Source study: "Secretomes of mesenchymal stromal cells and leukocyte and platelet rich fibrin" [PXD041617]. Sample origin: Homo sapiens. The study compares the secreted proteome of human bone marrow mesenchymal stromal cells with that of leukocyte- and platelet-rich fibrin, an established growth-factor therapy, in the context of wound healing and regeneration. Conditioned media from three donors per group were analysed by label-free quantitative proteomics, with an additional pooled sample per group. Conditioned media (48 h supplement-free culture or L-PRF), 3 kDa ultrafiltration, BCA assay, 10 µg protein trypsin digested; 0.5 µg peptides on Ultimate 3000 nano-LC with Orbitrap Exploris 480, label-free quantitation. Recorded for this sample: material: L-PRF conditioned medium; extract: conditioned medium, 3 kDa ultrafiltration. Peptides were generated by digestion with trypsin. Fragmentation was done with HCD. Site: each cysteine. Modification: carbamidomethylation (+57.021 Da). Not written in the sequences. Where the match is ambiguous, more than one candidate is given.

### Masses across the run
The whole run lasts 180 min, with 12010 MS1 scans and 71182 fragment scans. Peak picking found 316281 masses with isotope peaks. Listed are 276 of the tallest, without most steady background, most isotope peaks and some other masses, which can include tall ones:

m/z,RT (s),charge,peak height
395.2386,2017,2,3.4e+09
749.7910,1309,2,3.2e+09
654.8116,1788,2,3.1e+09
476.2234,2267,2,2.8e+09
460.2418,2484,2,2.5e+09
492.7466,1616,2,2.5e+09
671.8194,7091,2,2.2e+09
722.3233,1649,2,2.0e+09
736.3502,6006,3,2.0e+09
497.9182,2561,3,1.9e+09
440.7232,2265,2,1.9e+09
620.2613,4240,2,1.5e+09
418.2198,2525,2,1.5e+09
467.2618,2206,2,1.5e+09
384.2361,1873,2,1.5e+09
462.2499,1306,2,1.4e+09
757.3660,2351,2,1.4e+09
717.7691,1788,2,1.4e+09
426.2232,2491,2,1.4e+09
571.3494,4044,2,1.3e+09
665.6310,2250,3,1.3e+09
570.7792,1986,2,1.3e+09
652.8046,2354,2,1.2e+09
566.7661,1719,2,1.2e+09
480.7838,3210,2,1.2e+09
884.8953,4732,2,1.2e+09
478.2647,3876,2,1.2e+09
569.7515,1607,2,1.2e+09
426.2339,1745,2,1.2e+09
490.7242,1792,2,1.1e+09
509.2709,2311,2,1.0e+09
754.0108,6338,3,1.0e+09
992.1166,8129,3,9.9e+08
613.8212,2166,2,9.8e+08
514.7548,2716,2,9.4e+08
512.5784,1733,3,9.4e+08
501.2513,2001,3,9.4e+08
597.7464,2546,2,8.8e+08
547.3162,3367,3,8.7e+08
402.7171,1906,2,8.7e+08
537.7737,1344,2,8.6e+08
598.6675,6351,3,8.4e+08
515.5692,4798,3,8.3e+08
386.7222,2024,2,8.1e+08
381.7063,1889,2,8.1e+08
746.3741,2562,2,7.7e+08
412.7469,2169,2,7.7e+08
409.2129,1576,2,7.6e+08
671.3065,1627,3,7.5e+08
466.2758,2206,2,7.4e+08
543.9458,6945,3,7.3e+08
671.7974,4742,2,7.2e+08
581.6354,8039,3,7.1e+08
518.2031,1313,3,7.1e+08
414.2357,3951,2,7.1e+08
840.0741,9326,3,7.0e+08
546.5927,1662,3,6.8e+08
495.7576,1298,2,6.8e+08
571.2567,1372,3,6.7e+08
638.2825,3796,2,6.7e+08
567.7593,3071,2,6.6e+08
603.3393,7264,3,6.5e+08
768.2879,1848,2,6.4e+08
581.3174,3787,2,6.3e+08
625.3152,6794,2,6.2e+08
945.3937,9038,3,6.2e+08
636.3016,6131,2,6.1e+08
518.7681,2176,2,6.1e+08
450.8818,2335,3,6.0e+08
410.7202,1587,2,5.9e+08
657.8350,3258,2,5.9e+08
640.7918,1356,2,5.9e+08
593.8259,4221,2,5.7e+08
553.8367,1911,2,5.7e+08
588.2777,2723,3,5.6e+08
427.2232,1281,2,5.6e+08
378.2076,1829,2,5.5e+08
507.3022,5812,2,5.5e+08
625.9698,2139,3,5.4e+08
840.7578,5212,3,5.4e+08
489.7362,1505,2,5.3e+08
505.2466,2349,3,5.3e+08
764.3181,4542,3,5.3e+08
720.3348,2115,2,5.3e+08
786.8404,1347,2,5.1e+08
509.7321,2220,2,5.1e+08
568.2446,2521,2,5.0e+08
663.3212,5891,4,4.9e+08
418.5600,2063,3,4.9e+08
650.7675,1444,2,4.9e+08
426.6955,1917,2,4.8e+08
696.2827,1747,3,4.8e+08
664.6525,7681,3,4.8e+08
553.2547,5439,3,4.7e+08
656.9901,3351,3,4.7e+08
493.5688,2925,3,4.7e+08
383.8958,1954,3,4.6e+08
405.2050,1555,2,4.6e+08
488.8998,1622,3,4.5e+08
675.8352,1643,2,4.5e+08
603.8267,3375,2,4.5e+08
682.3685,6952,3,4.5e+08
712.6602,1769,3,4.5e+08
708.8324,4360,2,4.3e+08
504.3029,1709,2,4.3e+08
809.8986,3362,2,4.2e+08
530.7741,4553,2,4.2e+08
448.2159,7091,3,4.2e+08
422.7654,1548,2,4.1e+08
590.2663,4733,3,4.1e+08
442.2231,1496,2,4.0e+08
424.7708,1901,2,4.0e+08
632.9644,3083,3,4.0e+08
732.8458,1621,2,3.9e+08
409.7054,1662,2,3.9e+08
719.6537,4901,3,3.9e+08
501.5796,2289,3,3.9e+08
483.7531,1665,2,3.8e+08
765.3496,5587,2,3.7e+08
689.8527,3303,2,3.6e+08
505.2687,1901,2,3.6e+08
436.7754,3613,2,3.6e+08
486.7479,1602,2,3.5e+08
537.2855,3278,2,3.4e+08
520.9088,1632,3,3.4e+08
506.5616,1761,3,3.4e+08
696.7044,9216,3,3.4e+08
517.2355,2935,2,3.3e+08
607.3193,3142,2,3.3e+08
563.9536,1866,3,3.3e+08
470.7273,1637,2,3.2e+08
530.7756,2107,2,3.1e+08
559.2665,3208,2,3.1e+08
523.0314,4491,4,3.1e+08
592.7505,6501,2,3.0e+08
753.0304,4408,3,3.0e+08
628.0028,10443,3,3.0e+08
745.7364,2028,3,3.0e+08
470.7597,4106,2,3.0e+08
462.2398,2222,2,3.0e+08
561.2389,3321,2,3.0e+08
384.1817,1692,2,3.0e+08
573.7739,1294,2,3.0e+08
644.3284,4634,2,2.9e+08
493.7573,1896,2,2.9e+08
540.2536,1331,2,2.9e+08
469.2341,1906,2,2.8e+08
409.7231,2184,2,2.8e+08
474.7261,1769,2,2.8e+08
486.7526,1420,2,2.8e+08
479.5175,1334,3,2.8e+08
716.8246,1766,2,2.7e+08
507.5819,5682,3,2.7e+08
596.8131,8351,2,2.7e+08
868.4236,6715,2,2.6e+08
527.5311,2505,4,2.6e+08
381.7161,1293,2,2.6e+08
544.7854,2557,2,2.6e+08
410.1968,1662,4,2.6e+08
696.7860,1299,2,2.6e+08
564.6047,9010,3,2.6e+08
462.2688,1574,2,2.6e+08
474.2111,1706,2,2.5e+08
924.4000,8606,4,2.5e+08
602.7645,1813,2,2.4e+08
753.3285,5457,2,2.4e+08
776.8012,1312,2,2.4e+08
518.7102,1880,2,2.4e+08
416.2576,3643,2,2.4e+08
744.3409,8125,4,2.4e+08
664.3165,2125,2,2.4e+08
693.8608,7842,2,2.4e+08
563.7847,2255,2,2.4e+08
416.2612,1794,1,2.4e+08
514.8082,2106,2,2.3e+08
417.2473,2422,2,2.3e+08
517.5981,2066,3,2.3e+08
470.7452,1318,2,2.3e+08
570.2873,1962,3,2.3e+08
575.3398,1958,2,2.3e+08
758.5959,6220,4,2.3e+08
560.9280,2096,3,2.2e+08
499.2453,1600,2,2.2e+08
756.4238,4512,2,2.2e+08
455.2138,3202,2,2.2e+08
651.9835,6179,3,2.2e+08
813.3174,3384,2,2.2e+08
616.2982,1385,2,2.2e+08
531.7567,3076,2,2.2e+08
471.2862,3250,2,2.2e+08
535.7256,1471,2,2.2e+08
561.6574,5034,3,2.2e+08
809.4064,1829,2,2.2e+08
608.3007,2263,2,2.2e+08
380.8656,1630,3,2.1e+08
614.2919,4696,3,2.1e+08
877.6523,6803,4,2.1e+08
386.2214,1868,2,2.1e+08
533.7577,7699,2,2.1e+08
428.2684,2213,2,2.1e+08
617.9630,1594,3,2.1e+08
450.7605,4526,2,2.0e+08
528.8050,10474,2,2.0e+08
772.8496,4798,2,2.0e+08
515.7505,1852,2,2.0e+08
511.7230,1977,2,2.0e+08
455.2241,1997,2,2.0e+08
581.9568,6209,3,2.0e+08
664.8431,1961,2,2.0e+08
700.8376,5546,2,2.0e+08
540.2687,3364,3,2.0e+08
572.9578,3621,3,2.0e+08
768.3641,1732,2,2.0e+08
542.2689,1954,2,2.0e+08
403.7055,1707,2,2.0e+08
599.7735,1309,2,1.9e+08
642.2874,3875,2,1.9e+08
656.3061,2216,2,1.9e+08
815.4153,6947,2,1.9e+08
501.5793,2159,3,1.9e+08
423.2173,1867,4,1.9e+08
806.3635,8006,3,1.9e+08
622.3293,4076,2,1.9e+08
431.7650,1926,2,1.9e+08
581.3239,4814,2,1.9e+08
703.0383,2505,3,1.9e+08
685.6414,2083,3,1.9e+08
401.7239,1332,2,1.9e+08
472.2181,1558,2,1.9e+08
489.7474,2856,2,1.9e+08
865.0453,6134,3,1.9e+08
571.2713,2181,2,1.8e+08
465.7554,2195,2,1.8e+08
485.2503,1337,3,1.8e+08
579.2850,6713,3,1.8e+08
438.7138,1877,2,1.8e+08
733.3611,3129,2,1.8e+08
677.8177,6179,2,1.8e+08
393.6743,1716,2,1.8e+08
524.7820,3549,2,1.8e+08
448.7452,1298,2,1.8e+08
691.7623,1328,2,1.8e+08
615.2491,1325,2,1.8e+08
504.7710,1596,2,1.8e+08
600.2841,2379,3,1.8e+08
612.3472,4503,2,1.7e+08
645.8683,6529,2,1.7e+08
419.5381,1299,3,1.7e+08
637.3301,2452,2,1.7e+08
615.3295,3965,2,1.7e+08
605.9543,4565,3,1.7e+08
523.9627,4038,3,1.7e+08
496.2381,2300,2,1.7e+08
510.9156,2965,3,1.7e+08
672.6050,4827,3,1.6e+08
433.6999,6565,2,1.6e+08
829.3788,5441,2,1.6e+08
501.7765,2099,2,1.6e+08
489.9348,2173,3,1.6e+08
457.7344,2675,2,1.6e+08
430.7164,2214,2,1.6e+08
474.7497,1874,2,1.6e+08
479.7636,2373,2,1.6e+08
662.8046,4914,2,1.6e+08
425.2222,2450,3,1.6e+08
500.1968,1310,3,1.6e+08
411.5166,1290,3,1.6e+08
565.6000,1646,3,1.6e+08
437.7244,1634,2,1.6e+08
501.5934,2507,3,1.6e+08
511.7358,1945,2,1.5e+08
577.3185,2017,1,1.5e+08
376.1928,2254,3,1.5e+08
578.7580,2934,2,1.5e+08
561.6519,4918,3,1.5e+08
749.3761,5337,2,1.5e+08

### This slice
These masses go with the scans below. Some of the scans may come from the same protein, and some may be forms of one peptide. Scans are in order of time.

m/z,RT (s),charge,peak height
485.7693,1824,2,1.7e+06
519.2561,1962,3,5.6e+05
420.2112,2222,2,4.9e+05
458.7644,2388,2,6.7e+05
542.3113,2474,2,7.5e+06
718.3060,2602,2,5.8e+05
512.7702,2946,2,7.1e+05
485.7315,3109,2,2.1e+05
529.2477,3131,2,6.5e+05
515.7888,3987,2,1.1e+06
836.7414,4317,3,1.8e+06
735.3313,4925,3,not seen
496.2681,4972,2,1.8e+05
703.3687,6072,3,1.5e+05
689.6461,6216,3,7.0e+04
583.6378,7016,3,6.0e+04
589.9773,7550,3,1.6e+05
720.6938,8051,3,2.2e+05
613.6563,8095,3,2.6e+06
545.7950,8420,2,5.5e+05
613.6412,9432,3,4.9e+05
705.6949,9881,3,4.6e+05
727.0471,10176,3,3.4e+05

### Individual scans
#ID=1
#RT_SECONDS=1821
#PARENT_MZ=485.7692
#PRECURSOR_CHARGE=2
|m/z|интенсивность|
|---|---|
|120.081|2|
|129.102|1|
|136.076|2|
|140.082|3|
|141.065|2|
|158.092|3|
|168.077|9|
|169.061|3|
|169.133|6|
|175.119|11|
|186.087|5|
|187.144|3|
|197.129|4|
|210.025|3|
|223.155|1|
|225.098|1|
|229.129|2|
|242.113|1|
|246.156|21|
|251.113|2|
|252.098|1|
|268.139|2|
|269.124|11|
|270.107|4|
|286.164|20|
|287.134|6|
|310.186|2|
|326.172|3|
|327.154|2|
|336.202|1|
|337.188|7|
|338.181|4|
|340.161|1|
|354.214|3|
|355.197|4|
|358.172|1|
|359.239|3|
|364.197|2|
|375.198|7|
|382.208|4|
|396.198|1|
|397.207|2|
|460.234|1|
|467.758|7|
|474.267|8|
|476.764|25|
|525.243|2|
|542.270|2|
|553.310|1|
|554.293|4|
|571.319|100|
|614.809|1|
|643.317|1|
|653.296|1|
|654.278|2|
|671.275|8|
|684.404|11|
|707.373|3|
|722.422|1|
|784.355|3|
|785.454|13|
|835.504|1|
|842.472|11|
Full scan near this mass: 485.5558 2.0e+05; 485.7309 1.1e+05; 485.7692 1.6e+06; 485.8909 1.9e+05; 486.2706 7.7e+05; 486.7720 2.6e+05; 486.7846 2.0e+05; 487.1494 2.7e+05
Plausible peptides:
  QGTLPVEAR (high, 99%)
Peak annotations: 571.319 (y(5)) | 476.764 (precursor-H2O++) | 246.156 (y(2)) | 286.164 (y(5)++) | 785.454 (y(7)) | 175.119 (y(1)) | 269.124 (b(3)-H2O) | 842.472 (y(8)) | 684.404 (y(6)) | 168.077 (b(2)-H2O) | 474.267 (y(4)) | 375.198 (y(3)) | 287.134 (b(3)) | 169.133 (internal PV-CO) | 186.087 (b(2)) | 554.293 (y(5)-NH3) | 382.208 (b(4)-H2O) | 270.107 (b(3)-NH3) | 197.129 (internal PV) | 158.092 (a(2)) | 169.061 (b(2)-NH3) | 326.172 (internal PVE) | 707.373 (b(7)-H2O) | 397.207 (internal PVEA) | 229.129 (y(2)-NH3) | 358.172 (y(3)-NH3) | 553.310 (y(5)-H2O)

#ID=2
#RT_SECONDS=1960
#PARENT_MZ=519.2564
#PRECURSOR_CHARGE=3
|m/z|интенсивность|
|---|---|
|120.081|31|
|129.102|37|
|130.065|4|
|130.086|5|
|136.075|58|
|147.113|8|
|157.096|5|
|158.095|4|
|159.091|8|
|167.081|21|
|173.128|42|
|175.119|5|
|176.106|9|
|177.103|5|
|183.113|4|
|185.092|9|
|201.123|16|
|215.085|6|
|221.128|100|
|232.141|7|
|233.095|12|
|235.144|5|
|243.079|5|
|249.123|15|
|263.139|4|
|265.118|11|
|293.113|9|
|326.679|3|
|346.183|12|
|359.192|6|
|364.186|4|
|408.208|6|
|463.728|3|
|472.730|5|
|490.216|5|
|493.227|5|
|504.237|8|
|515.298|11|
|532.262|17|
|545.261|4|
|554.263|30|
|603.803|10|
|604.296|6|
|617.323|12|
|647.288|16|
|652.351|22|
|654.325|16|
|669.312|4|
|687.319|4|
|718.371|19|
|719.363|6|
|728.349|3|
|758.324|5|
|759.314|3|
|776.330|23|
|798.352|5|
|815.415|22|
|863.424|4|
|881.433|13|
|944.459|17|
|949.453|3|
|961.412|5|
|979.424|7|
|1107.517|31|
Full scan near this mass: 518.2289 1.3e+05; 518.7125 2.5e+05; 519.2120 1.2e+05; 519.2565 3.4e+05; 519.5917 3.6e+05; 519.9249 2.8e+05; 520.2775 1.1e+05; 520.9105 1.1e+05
Plausible peptides:
  TFTVYEYHRPDK (high, 99%)
Peak annotations: 221.128 (a(2)) | 136.075 (imm. Y) | 173.128 (internal TV-CO) | 129.102 (y(1)-H2O) | 1107.517 (y(8)) | 120.081 (imm. F) | 554.263 (y(8)++) | 652.351 (y(5)) | 815.415 (y(6)) | 944.459 (y(7)) | 654.325 (y(10)++) | 201.123 (internal TV) | 249.123 (b(2)) | 265.118 (internal YE-CO) | 515.298 (y(4)) | 603.803 (y(9)++) | 293.113 (internal YE) | 147.113 (y(1)) | 359.192 (y(3)) | 408.208 (y(6)++) | 130.086 (y(1)-NH3) | 235.144 (internal VY-CO) | 472.730 (y(7)++) | 493.227 (internal TVYE) | 263.139 (internal VY) | 364.186 (internal TVY) | 183.113 (internal TV-H2O) | 545.261 (y(8)-H2O++) | 463.728 (y(7)-H2O++) | 326.679 (y(5)++)

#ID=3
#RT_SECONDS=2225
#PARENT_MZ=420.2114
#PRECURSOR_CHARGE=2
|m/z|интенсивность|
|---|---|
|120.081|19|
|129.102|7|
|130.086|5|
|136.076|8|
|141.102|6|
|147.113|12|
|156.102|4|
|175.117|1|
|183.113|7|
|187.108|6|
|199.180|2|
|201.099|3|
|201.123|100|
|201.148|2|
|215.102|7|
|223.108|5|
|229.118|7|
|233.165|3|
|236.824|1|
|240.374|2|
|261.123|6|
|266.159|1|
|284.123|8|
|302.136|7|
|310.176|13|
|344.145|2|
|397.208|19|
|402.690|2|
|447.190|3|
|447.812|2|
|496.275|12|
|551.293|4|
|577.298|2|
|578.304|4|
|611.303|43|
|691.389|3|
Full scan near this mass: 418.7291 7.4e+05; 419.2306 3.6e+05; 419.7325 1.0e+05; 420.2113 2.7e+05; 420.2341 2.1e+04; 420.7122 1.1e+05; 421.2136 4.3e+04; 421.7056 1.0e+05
Plausible peptides:
  DIDVSYK (high, 98%)
Peak annotations: 201.123 (a(2)) | 611.303 (y(5)) | 397.208 (y(3)) | 310.176 (y(2)) | 496.275 (y(4)) | 147.113 (y(1)) | 136.076 (imm. Y) | 284.123 (internal DVS-H2O) | 129.102 (y(1)-H2O) | 302.136 (internal DVS) | 229.118 (b(2)) | 215.102 (internal DV) | 187.108 (internal VS) | 130.086 (y(1)-NH3) | 344.145 (b(3))

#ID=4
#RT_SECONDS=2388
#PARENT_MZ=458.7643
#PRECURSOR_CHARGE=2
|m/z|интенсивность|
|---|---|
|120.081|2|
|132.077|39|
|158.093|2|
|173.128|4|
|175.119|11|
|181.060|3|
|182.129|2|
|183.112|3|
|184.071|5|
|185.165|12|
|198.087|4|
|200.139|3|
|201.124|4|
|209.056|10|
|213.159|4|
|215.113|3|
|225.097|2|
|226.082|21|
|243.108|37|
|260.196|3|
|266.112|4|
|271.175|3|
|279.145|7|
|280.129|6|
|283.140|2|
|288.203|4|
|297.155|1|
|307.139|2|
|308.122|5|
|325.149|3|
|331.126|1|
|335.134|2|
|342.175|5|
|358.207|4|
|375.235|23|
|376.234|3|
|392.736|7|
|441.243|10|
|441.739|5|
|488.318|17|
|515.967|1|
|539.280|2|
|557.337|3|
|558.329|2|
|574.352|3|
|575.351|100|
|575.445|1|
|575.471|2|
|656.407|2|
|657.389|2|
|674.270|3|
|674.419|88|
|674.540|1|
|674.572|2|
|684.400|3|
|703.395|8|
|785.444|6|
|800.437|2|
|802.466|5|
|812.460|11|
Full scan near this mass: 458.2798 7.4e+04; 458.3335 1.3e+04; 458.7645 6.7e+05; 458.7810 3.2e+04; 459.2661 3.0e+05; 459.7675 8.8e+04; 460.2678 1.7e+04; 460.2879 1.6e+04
Plausible peptides:
  NQVLSLSR (fairly high, 85%)
  NQVSLLSR (very low, 10%)
Peak annotations (top candidate): 575.351 (y(5)) | 674.419 (y(6)) | 243.108 (b(2)) | 375.235 (y(3)) | 226.082 (b(2)-NH3) | 185.165 (internal VL-CO) | 175.119 (y(1)) | 392.736 (y(7)-H2O++) | 785.444 (y(7)-NH3) | 342.175 (b(3)) | 213.159 (internal VL) | 358.207 (y(3)-NH3) | 201.124 (internal LS) | 173.128 (internal LS-CO) | 557.337 (y(5)-H2O) | 183.112 (internal LS-H2O) | 325.149 (b(3)-NH3) | 215.113 (a(2)) | 158.093 (y(1)-NH3) | 558.329 (y(5)-NH3) | 656.407 (y(6)-H2O) | 225.097 (b(2)-H2O) | 657.389 (y(6)-NH3)

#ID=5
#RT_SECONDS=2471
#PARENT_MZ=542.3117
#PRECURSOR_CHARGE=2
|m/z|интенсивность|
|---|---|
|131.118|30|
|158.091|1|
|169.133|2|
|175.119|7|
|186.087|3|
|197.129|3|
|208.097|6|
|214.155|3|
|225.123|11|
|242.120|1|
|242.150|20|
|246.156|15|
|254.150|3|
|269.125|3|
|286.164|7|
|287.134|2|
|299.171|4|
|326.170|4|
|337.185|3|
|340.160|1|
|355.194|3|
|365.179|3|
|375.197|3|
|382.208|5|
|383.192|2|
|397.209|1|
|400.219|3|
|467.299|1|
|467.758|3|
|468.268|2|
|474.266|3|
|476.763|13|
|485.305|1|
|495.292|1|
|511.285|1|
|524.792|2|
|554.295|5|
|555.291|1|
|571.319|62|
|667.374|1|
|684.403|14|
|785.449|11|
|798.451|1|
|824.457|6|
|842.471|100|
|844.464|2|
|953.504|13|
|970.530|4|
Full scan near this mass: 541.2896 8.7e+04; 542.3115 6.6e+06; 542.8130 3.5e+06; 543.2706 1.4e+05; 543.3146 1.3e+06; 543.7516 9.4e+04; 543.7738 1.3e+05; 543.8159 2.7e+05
Compared with scan 1, this peptide measures about 113.08 Da heavier. Recurring here: that scan's y(2), y(3), y(4), y(5), y(5)++, y(6), y(7) and y(8). Moved by the same mass: scan 1's b(2) to 299.171 (b(3) here), b(3) to 400.219 (b(4) here).
Plausible peptides:
  LQGTLPVEAR (high, 99%)
Peak annotations: 842.471 (y(8)) | 571.319 (y(5)) | 242.150 (b(2)) | 246.156 (y(2)) | 684.403 (y(6)) | 476.763 (y(9)-H2O++) | 953.504 (y(9)-NH3) | 785.449 (y(7)) | 225.123 (b(2)-NH3) | 286.164 (y(5)++) | 175.119 (y(1)) | 824.457 (y(8)-H2O) | 554.295 (y(5)-NH3) | 382.208 (b(4)-H2O) | 299.171 (b(3)) | 970.530 (y(9)) | 326.170 (internal PVE) | 186.087 (internal QG) | 269.125 (internal QGT-H2O) | 400.219 (b(4)) | 197.129 (internal PV) | 214.155 (a(2)) | 474.266 (y(4)) | 375.197 (y(3)) | 383.192 (b(4)-NH3) | 287.134 (internal QGT) | 169.133 (internal PV-CO) | 158.091 (y(1)-NH3) | 495.292 (b(5)-H2O) | 397.209 (internal PVEA) | 667.374 (y(6)-NH3)

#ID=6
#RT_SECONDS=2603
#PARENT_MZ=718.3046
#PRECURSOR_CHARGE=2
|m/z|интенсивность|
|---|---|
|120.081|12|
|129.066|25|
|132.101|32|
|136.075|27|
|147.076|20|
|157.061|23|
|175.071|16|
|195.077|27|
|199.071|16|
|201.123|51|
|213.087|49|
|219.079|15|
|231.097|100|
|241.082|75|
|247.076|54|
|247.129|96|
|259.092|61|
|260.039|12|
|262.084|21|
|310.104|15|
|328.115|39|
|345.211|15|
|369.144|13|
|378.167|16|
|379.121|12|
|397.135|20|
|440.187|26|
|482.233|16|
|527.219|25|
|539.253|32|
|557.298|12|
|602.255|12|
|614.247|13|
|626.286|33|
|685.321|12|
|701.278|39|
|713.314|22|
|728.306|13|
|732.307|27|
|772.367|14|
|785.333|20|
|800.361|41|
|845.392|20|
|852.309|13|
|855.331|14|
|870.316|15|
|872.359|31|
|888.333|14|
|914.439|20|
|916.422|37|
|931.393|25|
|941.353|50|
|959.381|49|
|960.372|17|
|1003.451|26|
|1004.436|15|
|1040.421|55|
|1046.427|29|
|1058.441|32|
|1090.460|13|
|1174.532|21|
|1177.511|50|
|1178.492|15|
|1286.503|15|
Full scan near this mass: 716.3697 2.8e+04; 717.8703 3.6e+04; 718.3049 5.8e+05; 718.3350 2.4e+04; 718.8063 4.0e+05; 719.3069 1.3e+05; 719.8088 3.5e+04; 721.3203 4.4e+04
Plausible peptides:
  EESSSGSSHAVMDI (high, 99%)
Peak annotations: 231.097 (a(2)) | 247.129 (y(2)) | 241.082 (b(2)-H2O) | 259.092 (b(2)) | 1040.421 (b(11)-H2O) | 247.076 (internal MD) | 1177.511 (y(12)) | 941.353 (b(10)-H2O) | 959.381 (b(10)) | 328.115 (b(3)-H2O) | 916.422 (y(9)) | 132.101 (y(1)) | 1058.441 (b(11)) | 1003.451 (y(10)) | 157.061 (internal SS-H2O) | 147.076 (internal SS-CO) | 378.167 (y(3)) | 175.071 (internal SS) | 219.079 (internal MD-CO) | 870.316 (b(9)-H2O) | 1286.503 (b(13)-H2O) | 772.367 (y(7)) | 888.333 (b(9))

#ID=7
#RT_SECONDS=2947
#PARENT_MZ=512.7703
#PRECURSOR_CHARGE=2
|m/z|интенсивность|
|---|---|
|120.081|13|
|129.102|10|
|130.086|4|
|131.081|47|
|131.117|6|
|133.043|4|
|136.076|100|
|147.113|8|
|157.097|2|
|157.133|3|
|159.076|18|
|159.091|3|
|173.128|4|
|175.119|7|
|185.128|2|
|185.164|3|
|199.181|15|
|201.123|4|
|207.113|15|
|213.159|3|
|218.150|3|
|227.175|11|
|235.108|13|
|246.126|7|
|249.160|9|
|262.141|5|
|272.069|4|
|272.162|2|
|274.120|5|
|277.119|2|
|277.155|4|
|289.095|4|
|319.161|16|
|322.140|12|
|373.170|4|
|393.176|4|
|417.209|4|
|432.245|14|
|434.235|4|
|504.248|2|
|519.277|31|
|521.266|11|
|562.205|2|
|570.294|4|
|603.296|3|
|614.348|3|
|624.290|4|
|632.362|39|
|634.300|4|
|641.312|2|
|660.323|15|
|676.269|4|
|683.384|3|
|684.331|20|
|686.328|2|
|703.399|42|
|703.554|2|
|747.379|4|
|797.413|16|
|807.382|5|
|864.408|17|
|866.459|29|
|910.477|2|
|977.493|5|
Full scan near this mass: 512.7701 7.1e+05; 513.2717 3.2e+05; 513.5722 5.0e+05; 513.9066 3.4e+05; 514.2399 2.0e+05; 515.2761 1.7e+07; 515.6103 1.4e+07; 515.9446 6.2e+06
Plausible peptides:
  SAYALSLGDK (high, 99%)
Peak annotations: 136.076 (imm. Y) | 131.081 (a(2)) | 703.399 (y(7)) | 632.362 (y(6)) | 519.277 (y(5)) | 866.459 (y(8)) | 159.076 (b(2)) | 319.161 (y(3)) | 207.113 (internal AY-CO) | 432.245 (y(4)) | 235.108 (internal AY) | 322.140 (b(3)) | 129.102 (y(1)-H2O) | 147.113 (y(1)) | 262.141 (y(2)) | 130.086 (y(1)-NH3) | 201.123 (internal LS) | 173.128 (internal LS-CO) | 373.170 (internal SLGD) | 393.176 (b(4)) | 157.133 (internal AL-CO) | 614.348 (y(6)-H2O) | 272.162 (internal ALS) | 185.128 (internal AL)

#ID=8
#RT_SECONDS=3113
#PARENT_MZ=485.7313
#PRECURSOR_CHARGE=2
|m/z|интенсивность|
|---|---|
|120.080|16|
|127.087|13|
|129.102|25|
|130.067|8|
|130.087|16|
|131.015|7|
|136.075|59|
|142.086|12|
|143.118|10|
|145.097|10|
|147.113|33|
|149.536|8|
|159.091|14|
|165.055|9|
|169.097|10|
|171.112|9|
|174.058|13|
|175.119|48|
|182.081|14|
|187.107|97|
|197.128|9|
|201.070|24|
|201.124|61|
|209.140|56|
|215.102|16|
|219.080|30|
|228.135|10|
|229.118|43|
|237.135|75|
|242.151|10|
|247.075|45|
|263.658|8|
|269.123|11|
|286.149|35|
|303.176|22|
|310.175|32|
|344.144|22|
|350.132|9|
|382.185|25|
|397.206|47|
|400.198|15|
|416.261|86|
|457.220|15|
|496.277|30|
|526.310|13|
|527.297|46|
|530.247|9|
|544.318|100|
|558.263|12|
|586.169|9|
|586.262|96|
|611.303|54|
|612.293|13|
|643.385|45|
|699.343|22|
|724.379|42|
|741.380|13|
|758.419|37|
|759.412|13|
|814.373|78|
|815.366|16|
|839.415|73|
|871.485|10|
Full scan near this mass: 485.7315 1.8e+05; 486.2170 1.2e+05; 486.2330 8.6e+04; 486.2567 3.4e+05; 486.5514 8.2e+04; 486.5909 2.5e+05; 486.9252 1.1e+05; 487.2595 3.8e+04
Compared with scan 3, this peptide measures about 131.04 Da heavier. The peaks in common include that scan's y(1), y(2), y(3), y(4) and y(5).
Plausible peptides:
  MDIDVSYK (high, 99%)
Peak annotations: 839.415 (y(7)) | 136.075 (imm. Y) | 611.303 (y(5)) | 397.206 (y(3)) | 247.075 (b(2)) | 147.113 (y(1)) | 310.175 (y(2)) | 219.080 (a(2)) | 496.277 (y(4)) | 129.102 (y(1)-H2O) | 344.144 (internal DID) | 130.087 (y(1)-NH3)

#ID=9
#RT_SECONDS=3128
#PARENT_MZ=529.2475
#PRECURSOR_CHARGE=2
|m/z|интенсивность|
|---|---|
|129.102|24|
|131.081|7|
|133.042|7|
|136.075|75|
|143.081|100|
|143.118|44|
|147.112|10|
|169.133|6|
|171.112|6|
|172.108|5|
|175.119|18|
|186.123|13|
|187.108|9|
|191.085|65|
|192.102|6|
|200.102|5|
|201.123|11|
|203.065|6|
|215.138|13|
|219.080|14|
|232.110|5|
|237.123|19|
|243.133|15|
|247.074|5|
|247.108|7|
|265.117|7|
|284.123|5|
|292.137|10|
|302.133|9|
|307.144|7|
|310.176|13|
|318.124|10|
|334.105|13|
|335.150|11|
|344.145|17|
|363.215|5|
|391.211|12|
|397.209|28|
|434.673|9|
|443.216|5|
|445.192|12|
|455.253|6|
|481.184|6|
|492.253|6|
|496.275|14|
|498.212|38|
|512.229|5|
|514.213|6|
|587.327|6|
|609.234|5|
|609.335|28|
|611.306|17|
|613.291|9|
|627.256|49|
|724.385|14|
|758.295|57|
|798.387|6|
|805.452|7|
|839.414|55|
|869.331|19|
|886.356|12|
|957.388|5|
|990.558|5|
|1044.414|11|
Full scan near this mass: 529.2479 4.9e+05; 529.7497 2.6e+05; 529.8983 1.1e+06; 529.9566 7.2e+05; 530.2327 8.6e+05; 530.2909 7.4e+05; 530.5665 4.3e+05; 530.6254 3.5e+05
Against scan 8, this peptide measures about 87.03 Da heavier. Recurring here: scan 8's y(1), y(2), y(3), y(4), y(5) and y(7). Shifted by that mass: scan 8's b(2) to 334.105 (b(3) here).
Plausible peptides:
  SMDIDVSYK (high, 99%)
Peak annotations: 136.075 (imm. Y) | 191.085 (a(2)) | 839.414 (y(7)) | 397.209 (y(3)) | 129.102 (y(1)-H2O) | 611.306 (y(5)) | 344.145 (internal DID) | 496.275 (y(4)) | 219.080 (b(2)) | 724.385 (y(6)) | 310.176 (y(2)) | 334.105 (b(3)) | 147.112 (y(1)) | 302.133 (internal DVS) | 284.123 (internal DVS-H2O) | 443.216 (internal DIDV)

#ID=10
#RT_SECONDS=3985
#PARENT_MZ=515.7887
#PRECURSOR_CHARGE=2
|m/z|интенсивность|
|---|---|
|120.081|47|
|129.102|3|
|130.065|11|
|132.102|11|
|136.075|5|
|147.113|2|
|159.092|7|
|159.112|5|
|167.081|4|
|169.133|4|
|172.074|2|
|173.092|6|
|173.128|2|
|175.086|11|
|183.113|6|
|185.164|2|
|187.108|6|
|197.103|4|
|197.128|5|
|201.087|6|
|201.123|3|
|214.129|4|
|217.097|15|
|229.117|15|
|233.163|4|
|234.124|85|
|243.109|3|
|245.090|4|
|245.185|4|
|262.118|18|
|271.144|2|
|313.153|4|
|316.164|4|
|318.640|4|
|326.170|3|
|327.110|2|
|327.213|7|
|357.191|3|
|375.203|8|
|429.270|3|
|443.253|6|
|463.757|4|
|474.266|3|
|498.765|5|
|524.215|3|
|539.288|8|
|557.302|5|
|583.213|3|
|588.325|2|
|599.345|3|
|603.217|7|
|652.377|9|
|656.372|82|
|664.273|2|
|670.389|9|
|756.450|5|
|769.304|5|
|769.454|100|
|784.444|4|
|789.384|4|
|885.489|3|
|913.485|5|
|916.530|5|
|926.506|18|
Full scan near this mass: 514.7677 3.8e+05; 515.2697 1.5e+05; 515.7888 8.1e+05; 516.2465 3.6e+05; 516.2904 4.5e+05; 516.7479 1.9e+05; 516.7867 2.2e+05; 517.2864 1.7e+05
Plausible peptides:
  NFLGRPVEV (high, 99%)
Peak annotations: 769.454 (y(7)) | 234.124 (a(2)) | 656.372 (y(6)) | 120.081 (imm. F) | 262.118 (b(2)) | 229.117 (y(2)-H2O) | 375.203 (b(3)) | 327.213 (internal LGR) | 443.253 (y(4)) | 756.450 (a(7)) | 916.530 (y(8)) | 913.485 (b(8)) | 197.128 (internal PV) | 214.129 (internal GR) | 784.444 (b(7)) | 169.133 (internal PV-CO) | 245.090 (b(2)-NH3) | 885.489 (a(8)) | 326.170 (internal PVE) | 599.345 (y(5)) | 357.191 (b(3)-H2O) | 588.325 (b(5))

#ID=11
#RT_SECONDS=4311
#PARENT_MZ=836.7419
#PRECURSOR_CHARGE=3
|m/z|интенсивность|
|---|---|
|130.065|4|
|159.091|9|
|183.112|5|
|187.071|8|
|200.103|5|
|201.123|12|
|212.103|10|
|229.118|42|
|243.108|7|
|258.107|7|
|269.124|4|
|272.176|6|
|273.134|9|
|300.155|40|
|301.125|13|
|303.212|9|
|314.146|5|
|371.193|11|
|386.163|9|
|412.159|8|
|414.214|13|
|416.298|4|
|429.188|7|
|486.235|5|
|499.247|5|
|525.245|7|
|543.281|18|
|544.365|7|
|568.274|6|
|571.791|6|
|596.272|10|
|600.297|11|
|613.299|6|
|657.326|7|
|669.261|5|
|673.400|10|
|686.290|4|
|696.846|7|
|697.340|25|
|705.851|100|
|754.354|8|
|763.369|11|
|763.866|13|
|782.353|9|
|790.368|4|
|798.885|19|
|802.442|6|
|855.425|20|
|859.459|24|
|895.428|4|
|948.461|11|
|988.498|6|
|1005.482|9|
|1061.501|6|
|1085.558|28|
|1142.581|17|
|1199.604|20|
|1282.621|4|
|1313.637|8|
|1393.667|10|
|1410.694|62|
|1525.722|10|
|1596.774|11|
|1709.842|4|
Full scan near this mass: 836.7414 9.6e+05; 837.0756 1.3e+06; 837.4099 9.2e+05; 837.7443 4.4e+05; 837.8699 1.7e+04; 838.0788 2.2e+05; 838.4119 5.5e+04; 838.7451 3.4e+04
Plausible peptides: no peptide assigned

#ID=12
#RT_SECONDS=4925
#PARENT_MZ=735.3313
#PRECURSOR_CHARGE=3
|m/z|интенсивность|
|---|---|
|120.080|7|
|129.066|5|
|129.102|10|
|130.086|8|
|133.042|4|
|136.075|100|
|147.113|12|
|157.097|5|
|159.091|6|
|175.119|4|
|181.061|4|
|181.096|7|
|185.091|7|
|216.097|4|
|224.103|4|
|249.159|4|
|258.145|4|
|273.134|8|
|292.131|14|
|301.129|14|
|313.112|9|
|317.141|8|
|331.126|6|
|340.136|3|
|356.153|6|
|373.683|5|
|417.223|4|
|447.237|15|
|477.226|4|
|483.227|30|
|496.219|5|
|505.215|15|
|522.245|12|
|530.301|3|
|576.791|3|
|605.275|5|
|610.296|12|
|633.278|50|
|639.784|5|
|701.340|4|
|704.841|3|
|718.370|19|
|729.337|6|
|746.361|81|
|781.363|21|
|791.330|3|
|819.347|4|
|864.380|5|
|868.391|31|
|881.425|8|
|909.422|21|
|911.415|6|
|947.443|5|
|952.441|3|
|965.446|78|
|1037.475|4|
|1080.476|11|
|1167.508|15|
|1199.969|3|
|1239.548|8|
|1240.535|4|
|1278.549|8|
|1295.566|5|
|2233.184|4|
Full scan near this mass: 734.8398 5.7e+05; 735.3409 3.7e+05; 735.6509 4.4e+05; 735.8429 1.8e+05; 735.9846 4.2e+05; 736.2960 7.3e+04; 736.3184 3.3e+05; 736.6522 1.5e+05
Plausible peptides:
  HYGFQLYQSDPSGNYGGWK (high, 99%)
Peak annotations: 136.075 (imm. Y) | 746.361 (b(6)) | 965.446 (y(9)) | 633.278 (b(5)) | 868.391 (y(8)) | 483.227 (y(9)++) | 909.422 (b(7)) | 781.363 (y(7)) | 718.370 (a(6)) | 447.237 (y(4)) | 1167.508 (y(11)) | 505.215 (b(4)) | 301.129 (b(2)) | 292.131 (internal YQ) | 147.113 (y(1)) | 610.296 (y(5)) | 1080.476 (y(10)) | 129.102 (y(1)-H2O) | 313.112 (internal QSD-H2O) | 1239.548 (b(10)) | 881.425 (a(7)) | 1278.549 (y(12)-NH3) | 130.086 (y(1)-NH3) | 273.134 (a(2)) | 317.141 (b(5)++) | 185.091 (internal PS) | 120.080 (imm. F) | 331.126 (internal QSD) | 729.337 (precursor-H2O+++) | 356.153 (internal PSGN) | 159.091 (imm. W) | 947.443 (y(9)-H2O) | 496.219 (internal YGFQ) | 373.683 (b(6)++) | 157.097 (internal PS-CO) | 1295.566 (y(12)) | 477.226 (a(4)) | 216.097 (internal QS) | 1037.475 (b(8)) | 952.441 (y(17)++) | 340.136 (b(3)-H2O)

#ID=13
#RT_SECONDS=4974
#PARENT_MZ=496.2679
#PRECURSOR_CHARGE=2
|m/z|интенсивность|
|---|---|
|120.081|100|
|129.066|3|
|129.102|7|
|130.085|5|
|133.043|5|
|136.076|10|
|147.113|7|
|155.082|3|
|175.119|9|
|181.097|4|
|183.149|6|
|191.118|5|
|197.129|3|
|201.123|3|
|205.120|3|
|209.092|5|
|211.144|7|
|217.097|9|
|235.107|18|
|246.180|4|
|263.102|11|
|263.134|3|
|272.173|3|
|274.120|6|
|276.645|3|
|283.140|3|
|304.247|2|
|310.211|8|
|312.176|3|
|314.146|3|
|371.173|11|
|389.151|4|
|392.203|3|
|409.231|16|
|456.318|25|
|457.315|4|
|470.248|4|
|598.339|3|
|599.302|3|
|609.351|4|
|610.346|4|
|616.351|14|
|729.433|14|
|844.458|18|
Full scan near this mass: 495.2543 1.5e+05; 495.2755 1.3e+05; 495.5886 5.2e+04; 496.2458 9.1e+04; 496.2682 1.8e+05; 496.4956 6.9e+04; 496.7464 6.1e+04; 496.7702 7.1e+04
Plausible peptides:
  FDICPLVK (high, 99%)
Peak annotations: 120.081 (imm. F) | 456.318 (y(4)) | 844.458 (y(7)) | 235.107 (a(2)) | 616.351 (y(5)) | 729.433 (y(6)) | 371.173 (internal ICP) | 263.102 (b(2)) | 310.211 (internal PLV) | 129.102 (y(1)-H2O) | 211.144 (internal PL) | 147.113 (y(1)) | 183.149 (internal PL-CO) | 274.120 (internal IC) | 130.085 (y(1)-NH3) | 133.043 (imm. C(cam)) | 246.180 (y(2)) | 389.151 (internal DIC)

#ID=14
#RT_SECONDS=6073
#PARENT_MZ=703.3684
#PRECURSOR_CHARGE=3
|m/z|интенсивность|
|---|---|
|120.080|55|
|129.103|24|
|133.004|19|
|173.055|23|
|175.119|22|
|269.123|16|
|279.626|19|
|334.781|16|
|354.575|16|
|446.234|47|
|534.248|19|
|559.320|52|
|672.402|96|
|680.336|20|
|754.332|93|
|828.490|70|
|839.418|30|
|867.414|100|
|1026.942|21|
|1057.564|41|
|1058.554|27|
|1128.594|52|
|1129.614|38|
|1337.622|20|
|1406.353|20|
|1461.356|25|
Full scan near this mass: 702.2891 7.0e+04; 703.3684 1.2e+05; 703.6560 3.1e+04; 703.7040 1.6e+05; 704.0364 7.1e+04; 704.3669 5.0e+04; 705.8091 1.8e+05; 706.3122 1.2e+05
Plausible peptides:
  GHAGTCLGILANDGVLLAAER (high, 99%)
Peak annotations: 867.414 (b(9)) | 672.402 (y(6)) | 754.332 (b(8)) | 828.490 (y(8)) | 559.320 (y(5)) | 1128.594 (y(11)) | 446.234 (y(4)) | 1057.564 (y(10)) | 839.418 (a(9)) | 173.055 (internal DG) | 175.119 (y(1)) | 1337.622 (b(14))

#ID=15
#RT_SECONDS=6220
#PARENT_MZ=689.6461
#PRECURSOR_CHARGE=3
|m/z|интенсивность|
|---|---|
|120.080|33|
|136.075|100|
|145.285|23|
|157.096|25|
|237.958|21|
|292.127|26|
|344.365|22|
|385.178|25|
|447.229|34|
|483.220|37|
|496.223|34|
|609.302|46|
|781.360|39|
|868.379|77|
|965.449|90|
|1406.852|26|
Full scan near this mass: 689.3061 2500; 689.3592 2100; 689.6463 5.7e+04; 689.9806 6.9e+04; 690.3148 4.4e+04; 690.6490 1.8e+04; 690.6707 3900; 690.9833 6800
Compared with scan 12, this peptide measures about 137.06 Da lighter. The peaks in common include that scan's y(4), y(7), y(8), y(9) and y(9)++. Moved by the same mass: that scan's b(5) to 496.223 (b(4) here), b(6) to 609.302 (b(5) here).
Plausible peptides:
  YGFQLYQSDPSGNYGGWK (fairly high, 90%)
Peak annotations: 136.075 (imm. Y) | 965.449 (y(9)) | 868.379 (y(8)) | 609.302 (b(5)) | 781.360 (y(7)) | 483.220 (y(9)++) | 496.223 (b(4)) | 447.229 (y(4)) | 120.080 (imm. F) | 292.127 (internal YQ)

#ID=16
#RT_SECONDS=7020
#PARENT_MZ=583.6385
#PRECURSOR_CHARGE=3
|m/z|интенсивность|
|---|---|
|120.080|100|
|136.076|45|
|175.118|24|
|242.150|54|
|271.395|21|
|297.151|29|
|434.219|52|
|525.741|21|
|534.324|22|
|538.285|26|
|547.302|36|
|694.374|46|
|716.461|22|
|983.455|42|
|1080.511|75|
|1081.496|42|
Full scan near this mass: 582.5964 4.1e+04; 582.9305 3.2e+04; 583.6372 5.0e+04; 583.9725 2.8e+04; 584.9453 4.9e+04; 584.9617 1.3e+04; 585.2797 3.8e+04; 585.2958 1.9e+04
Plausible peptides:
  LQLNSIPSSDFLCVR (high, 99%)
Peak annotations: 120.080 (imm. F) | 1080.511 (y(9)) | 242.150 (b(2)) | 434.219 (y(3)) | 694.374 (y(5)) | 983.455 (y(8)) | 547.302 (y(4)) | 175.118 (y(1))

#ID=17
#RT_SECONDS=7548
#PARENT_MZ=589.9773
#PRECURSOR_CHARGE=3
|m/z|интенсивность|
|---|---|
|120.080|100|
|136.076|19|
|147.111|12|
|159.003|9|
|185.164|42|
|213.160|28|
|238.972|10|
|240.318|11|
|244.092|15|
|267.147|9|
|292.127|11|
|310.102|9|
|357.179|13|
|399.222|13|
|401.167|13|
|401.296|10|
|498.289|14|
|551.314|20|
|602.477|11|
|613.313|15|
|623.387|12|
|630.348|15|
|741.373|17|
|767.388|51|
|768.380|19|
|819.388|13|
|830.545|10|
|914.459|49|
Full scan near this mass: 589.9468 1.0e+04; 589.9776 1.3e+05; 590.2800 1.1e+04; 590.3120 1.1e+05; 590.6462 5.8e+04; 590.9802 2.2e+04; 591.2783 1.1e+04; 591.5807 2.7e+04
Plausible peptides:
  LVEGVDQLFTDYQIK (high, 99%)
Peak annotations: 120.080 (imm. F) | 767.388 (y(6)) | 914.459 (y(7)) | 185.164 (a(2)) | 213.160 (b(2)) | 551.314 (y(4)) | 136.076 (imm. Y) | 741.373 (b(7)) | 244.092 (internal DQ) | 613.313 (b(6)) | 498.289 (b(5)) | 401.167 (internal EGVD) | 399.222 (b(4)) | 147.111 (y(1)) | 292.127 (internal YQ)

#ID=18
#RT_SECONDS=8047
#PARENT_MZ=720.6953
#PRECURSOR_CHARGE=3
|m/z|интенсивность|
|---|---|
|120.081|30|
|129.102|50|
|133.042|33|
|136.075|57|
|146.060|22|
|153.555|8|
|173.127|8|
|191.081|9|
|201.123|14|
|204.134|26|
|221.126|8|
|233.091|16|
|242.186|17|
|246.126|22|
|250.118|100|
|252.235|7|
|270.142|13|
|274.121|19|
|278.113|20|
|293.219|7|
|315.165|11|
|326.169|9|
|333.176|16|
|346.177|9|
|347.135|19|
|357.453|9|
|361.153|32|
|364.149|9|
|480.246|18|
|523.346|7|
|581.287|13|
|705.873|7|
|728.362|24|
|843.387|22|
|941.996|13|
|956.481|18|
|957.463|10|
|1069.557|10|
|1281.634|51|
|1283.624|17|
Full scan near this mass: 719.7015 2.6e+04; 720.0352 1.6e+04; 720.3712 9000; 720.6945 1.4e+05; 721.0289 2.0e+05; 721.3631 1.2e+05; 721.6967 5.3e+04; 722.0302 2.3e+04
Plausible peptides:
  NYSLCLKPDLLDFTFEGK (high, 99%)
Peak annotations: 250.118 (a(2)) | 136.075 (imm. Y) | 1281.634 (y(11)) | 129.102 (y(1)-H2O) | 133.042 (imm. C(cam)) | 361.153 (internal SLC) | 120.081 (imm. F) | 204.134 (y(2)) | 728.362 (y(6)) | 843.387 (y(7)) | 246.126 (internal LC-CO) | 278.113 (b(2)) | 274.121 (internal LC) | 347.135 (b(3)-H2O) | 480.246 (y(4)) | 956.481 (y(8)) | 242.186 (internal LK) | 333.176 (y(3)) | 201.123 (internal SL) | 581.287 (y(5)) | 315.165 (y(3)-H2O) | 1069.557 (y(9)) | 326.169 (internal PDL) | 364.149 (internal DFT) | 173.127 (internal SL-CO)

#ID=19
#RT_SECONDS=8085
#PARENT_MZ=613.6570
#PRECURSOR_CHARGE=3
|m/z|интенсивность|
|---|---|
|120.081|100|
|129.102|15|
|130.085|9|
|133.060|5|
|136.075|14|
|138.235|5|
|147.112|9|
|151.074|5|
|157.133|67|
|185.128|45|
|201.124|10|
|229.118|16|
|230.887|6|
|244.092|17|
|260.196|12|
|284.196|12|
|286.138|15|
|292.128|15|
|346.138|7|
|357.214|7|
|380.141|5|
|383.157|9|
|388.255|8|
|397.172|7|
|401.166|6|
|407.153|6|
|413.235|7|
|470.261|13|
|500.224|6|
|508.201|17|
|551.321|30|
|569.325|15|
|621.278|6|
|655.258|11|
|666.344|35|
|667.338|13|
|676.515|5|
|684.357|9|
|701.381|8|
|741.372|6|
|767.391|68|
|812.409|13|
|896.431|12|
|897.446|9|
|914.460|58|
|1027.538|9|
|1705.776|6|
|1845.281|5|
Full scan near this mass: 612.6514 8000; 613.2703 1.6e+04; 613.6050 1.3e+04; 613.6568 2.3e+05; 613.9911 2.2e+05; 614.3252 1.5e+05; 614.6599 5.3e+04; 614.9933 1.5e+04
Compared with scan 17, this peptide measures about 71.04 Da heavier. Shared peaks include that scan's y(1), y(4), y(6) and y(7). Shifted by that mass: scan 17's b(2) to 284.196 (b(3) here), b(4) to 470.261 (b(5) here), b(5) to 569.325 (b(6) here), b(6) to 684.357 (b(7) here), b(7) to 812.409 (b(8) here).
Plausible peptides:
  ALVEGVDQLFTDYQIK (high, 99%)
Peak annotations: 120.081 (imm. F) | 767.391 (y(6)) | 157.133 (a(2)) | 914.460 (y(7)) | 185.128 (b(2)) | 666.344 (y(5)) | 551.321 (y(4)) | 244.092 (internal DQ) | 508.201 (internal TDYQ) | 229.118 (internal VE) | 286.138 (internal VEG) | 569.325 (b(6)) | 292.128 (internal YQ) | 129.102 (y(1)-H2O) | 136.075 (imm. Y) | 470.261 (b(5)) | 812.409 (b(8)) | 284.196 (b(3)) | 260.196 (y(2)) | 201.124 (internal VE-CO) | 1027.538 (y(8)) | 684.357 (b(7)) | 147.112 (y(1)) | 130.085 (y(1)-NH3) | 388.255 (y(3)) | 413.235 (b(4)) | 407.153 (internal DYQ) | 401.166 (internal EGVD) | 380.141 (internal TDY)

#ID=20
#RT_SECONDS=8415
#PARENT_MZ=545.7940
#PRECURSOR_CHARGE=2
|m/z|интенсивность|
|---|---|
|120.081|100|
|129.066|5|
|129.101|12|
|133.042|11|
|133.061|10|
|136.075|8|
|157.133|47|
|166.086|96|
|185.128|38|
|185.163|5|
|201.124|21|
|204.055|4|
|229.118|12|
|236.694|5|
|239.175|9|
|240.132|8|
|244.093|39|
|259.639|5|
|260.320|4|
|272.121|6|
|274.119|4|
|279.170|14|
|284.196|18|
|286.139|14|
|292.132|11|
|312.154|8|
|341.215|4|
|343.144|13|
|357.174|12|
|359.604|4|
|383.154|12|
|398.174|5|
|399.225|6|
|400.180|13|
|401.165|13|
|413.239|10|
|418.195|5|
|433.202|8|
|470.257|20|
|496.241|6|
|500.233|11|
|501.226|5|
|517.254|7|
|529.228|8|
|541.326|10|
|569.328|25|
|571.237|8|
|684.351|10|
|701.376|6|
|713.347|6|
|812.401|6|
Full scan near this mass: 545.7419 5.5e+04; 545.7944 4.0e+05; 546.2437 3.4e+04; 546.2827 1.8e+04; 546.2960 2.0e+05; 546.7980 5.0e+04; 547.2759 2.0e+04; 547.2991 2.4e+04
Against scan 19, this peptide measures about 748.38 Da lighter. Shared peaks include that scan's b(2), b(3), b(4), b(5), b(6) and b(7). Moved by the same mass: that scan's y(7) to 166.086 (y(1) here), y(8) to 279.170 (y(2) here).
Plausible peptides:
  ALVEGVDQLF (high, 99%)
Peak annotations: 120.081 (imm. F) | 166.086 (y(1)) | 157.133 (a(2)) | 244.093 (internal DQ) | 185.128 (b(2)) | 569.328 (b(6)) | 201.124 (internal VE-CO) | 470.257 (b(5)) | 284.196 (b(3)) | 279.170 (y(2)) | 286.139 (internal VEG) | 401.165 (internal EGVD) | 400.180 (internal GVDQ) | 229.118 (internal VE) | 357.174 (internal DQL) | 413.239 (b(4)) | 684.351 (b(7)) | 399.225 (internal LVEG) | 272.121 (internal GVD)

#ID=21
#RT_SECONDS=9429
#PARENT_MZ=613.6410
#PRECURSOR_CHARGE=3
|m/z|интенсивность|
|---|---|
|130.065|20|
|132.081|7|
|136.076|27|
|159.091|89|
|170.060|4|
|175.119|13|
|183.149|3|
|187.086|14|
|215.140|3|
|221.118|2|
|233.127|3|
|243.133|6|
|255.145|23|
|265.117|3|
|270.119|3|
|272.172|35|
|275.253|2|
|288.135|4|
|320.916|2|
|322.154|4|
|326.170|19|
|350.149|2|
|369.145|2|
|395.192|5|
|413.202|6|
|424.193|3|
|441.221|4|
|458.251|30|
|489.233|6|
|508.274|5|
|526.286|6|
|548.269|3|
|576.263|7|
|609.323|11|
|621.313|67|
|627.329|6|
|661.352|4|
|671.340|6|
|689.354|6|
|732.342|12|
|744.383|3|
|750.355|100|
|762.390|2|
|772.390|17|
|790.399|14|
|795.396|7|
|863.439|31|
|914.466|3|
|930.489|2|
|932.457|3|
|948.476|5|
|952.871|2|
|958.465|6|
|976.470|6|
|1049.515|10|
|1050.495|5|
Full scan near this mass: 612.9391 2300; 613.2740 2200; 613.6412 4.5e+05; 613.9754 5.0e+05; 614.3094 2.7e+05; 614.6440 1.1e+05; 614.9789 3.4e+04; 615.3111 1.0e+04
Plausible peptides:
  YPLDSLTWIEYWPR (high, 99%)
Peak annotations: 750.355 (y(5)) | 159.091 (imm. W) | 621.313 (y(4)) | 272.172 (y(2)) | 863.439 (y(6)) | 458.251 (y(3)) | 136.076 (imm. Y) | 255.145 (y(2)-NH3) | 326.170 (internal PLD) | 772.390 (b(7)-H2O) | 790.399 (b(7)) | 175.119 (y(1)) | 732.342 (y(5)-H2O) | 1049.515 (y(7)) | 576.263 (b(5)) | 526.286 (internal PLDSL) | 958.465 (b(8)-H2O) | 689.354 (b(6)) | 413.202 (internal PLDS) | 489.233 (b(4)) | 627.329 (internal PLDSLT) | 976.470 (b(8)) | 671.340 (b(6)-H2O) | 243.133 (internal IE) | 948.476 (a(8)) | 661.352 (a(6)) | 288.135 (internal TW) | 322.154 (internal YW-CO) | 441.221 (y(3)-NH3) | 215.140 (internal LT) | 233.127 (a(2)) | 548.269 (a(5)) | 221.118 (y(3)-NH3++) | 350.149 (internal YW)

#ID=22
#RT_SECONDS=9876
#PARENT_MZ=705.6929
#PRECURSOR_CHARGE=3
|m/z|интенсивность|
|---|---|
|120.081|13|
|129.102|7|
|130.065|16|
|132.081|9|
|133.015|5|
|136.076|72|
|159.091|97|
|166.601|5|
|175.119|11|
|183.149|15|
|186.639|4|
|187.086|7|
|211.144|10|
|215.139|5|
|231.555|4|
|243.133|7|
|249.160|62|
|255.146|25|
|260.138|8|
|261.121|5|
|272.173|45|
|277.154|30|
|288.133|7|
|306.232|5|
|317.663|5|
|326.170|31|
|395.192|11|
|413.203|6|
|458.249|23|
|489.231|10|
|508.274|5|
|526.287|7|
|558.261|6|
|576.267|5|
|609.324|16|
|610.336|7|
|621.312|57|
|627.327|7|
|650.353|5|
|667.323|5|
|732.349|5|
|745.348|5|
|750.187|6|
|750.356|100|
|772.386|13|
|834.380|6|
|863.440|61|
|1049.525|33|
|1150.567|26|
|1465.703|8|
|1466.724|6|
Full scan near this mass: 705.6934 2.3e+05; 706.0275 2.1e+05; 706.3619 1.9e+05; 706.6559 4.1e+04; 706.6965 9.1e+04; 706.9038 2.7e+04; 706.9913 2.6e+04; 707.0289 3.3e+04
Compared with scan 21, this peptide measures about 276.16 Da heavier. Recurring here: that scan's y(1), y(2), y(3), y(4), y(5), y(6) and y(7).
Plausible peptides:
  YIYPLDSLTWIEYWPR (high, 99%)
Peak annotations: 750.356 (y(5)) | 159.091 (imm. W) | 136.076 (imm. Y) | 249.160 (a(2)) | 863.440 (y(6)) | 621.312 (y(4)) | 272.173 (y(2)) | 1049.525 (y(7)) | 326.170 (internal PLD) | 277.154 (b(2)) | 1150.567 (y(8)) | 255.146 (y(2)-NH3) | 458.249 (y(3)) | 183.149 (internal PL-CO) | 175.119 (y(1)) | 211.144 (internal PL) | 489.231 (internal YPLD) | 1465.703 (y(11)) | 260.138 (internal TW-CO) | 288.133 (internal TW) | 243.133 (internal IE) | 526.287 (internal PLDSL) | 413.203 (internal PLDS) | 215.139 (internal LT) | 261.121 (internal YP) | 650.353 (b(5)) | 732.349 (y(5)-H2O)

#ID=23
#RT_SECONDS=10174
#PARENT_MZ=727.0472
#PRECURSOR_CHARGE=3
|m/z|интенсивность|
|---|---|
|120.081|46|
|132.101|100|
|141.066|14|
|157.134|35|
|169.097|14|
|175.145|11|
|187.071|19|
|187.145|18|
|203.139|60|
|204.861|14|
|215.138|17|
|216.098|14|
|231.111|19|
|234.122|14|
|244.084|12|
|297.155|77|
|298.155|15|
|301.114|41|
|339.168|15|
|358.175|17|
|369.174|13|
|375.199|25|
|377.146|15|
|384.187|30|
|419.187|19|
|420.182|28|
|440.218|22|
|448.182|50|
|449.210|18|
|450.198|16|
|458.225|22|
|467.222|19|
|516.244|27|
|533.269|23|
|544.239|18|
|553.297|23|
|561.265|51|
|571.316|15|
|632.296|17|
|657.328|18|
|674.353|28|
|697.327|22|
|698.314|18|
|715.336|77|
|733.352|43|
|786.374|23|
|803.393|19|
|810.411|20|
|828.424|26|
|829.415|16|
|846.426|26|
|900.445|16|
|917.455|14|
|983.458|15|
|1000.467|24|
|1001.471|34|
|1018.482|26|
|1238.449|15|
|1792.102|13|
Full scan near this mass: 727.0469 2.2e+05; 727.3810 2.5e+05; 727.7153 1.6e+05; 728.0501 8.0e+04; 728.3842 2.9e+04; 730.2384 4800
Plausible peptides:
  ADNFLLENTLPAQSTFTLAI (fairly high, 90%)
Peak annotations: 132.101 (y(1)) | 297.155 (internal PAQ) | 203.139 (y(2)) | 561.265 (b(5)) | 448.182 (b(4)) | 120.081 (imm. F) | 301.114 (b(3)) | 384.187 (internal PAQS) | 674.353 (b(6)) | 1018.482 (b(9)) | 375.199 (internal NFL) | 1000.467 (b(9)-H2O) | 533.269 (a(5)) | 458.225 (internal LENT) | 187.071 (b(2)) | 803.393 (b(7)) | 657.328 (b(6)-NH3) | 544.239 (b(5)-NH3) | 377.146 (internal DNF)

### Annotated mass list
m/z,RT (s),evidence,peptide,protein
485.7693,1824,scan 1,QGTLPVEAR,C5
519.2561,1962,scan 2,TFTVYEYHRPDK,C5
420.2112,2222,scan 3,DIDVSYK,C5
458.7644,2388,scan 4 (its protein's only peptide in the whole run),NQVLSLSR,SETD2 (rests on one peptide)
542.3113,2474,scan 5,LQGTLPVEAR,C5
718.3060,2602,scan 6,EESSSGSSHAVMDI,C5
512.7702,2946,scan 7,SAYALSLGDK,C5
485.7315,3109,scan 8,MDIDVSYK,C5
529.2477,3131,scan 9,SMDIDVSYK,C5
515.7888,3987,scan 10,NFLGRPVEV,C5
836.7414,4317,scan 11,unassigned,-
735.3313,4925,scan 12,HYGFQLYQSDPSGNYGGWK,PSMA4
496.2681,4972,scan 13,FDICPLVK,C5
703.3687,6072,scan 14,GHAGTCLGILANDGVLLAAER,PSMA4
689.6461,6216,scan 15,YGFQLYQSDPSGNYGGWK,PSMA4
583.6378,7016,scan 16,LQLNSIPSSDFLCVR,C5
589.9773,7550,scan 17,LVEGVDQLFTDYQIK,C5
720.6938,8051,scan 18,NYSLCLKPDLLDFTFEGK,NPEPPS
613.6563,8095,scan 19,ALVEGVDQLFTDYQIK,C5
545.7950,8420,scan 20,ALVEGVDQLF,C5
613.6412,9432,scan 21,YPLDSLTWIEYWPR,C5
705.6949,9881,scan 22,YIYPLDSLTWIEYWPR,C5
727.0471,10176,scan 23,ADNFLLENTLPAQSTFTLAI,C5

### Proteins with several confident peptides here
- Scans 1, 2, 3, 5, 6, 7, 8, 9, 10, 13, 16, 17, 19, 20, 21, 22 and 23: 17 peptides of Complement C5 (C5, P01031). These scans cover residues 1129-1138, 1156-1163, 1171-1200, 1310-1318, 1332-1340, 1413-1426, 1441-1456, 1462-1476, 1492-1503 and 1635-1650 of its 1676 residues.
- Scans 12, 14 and 15: 3 peptides of Proteasome subunit alpha type-4 (PSMA4, P25789). These scans cover residues 29-49 and 142-160 of its 261 residues.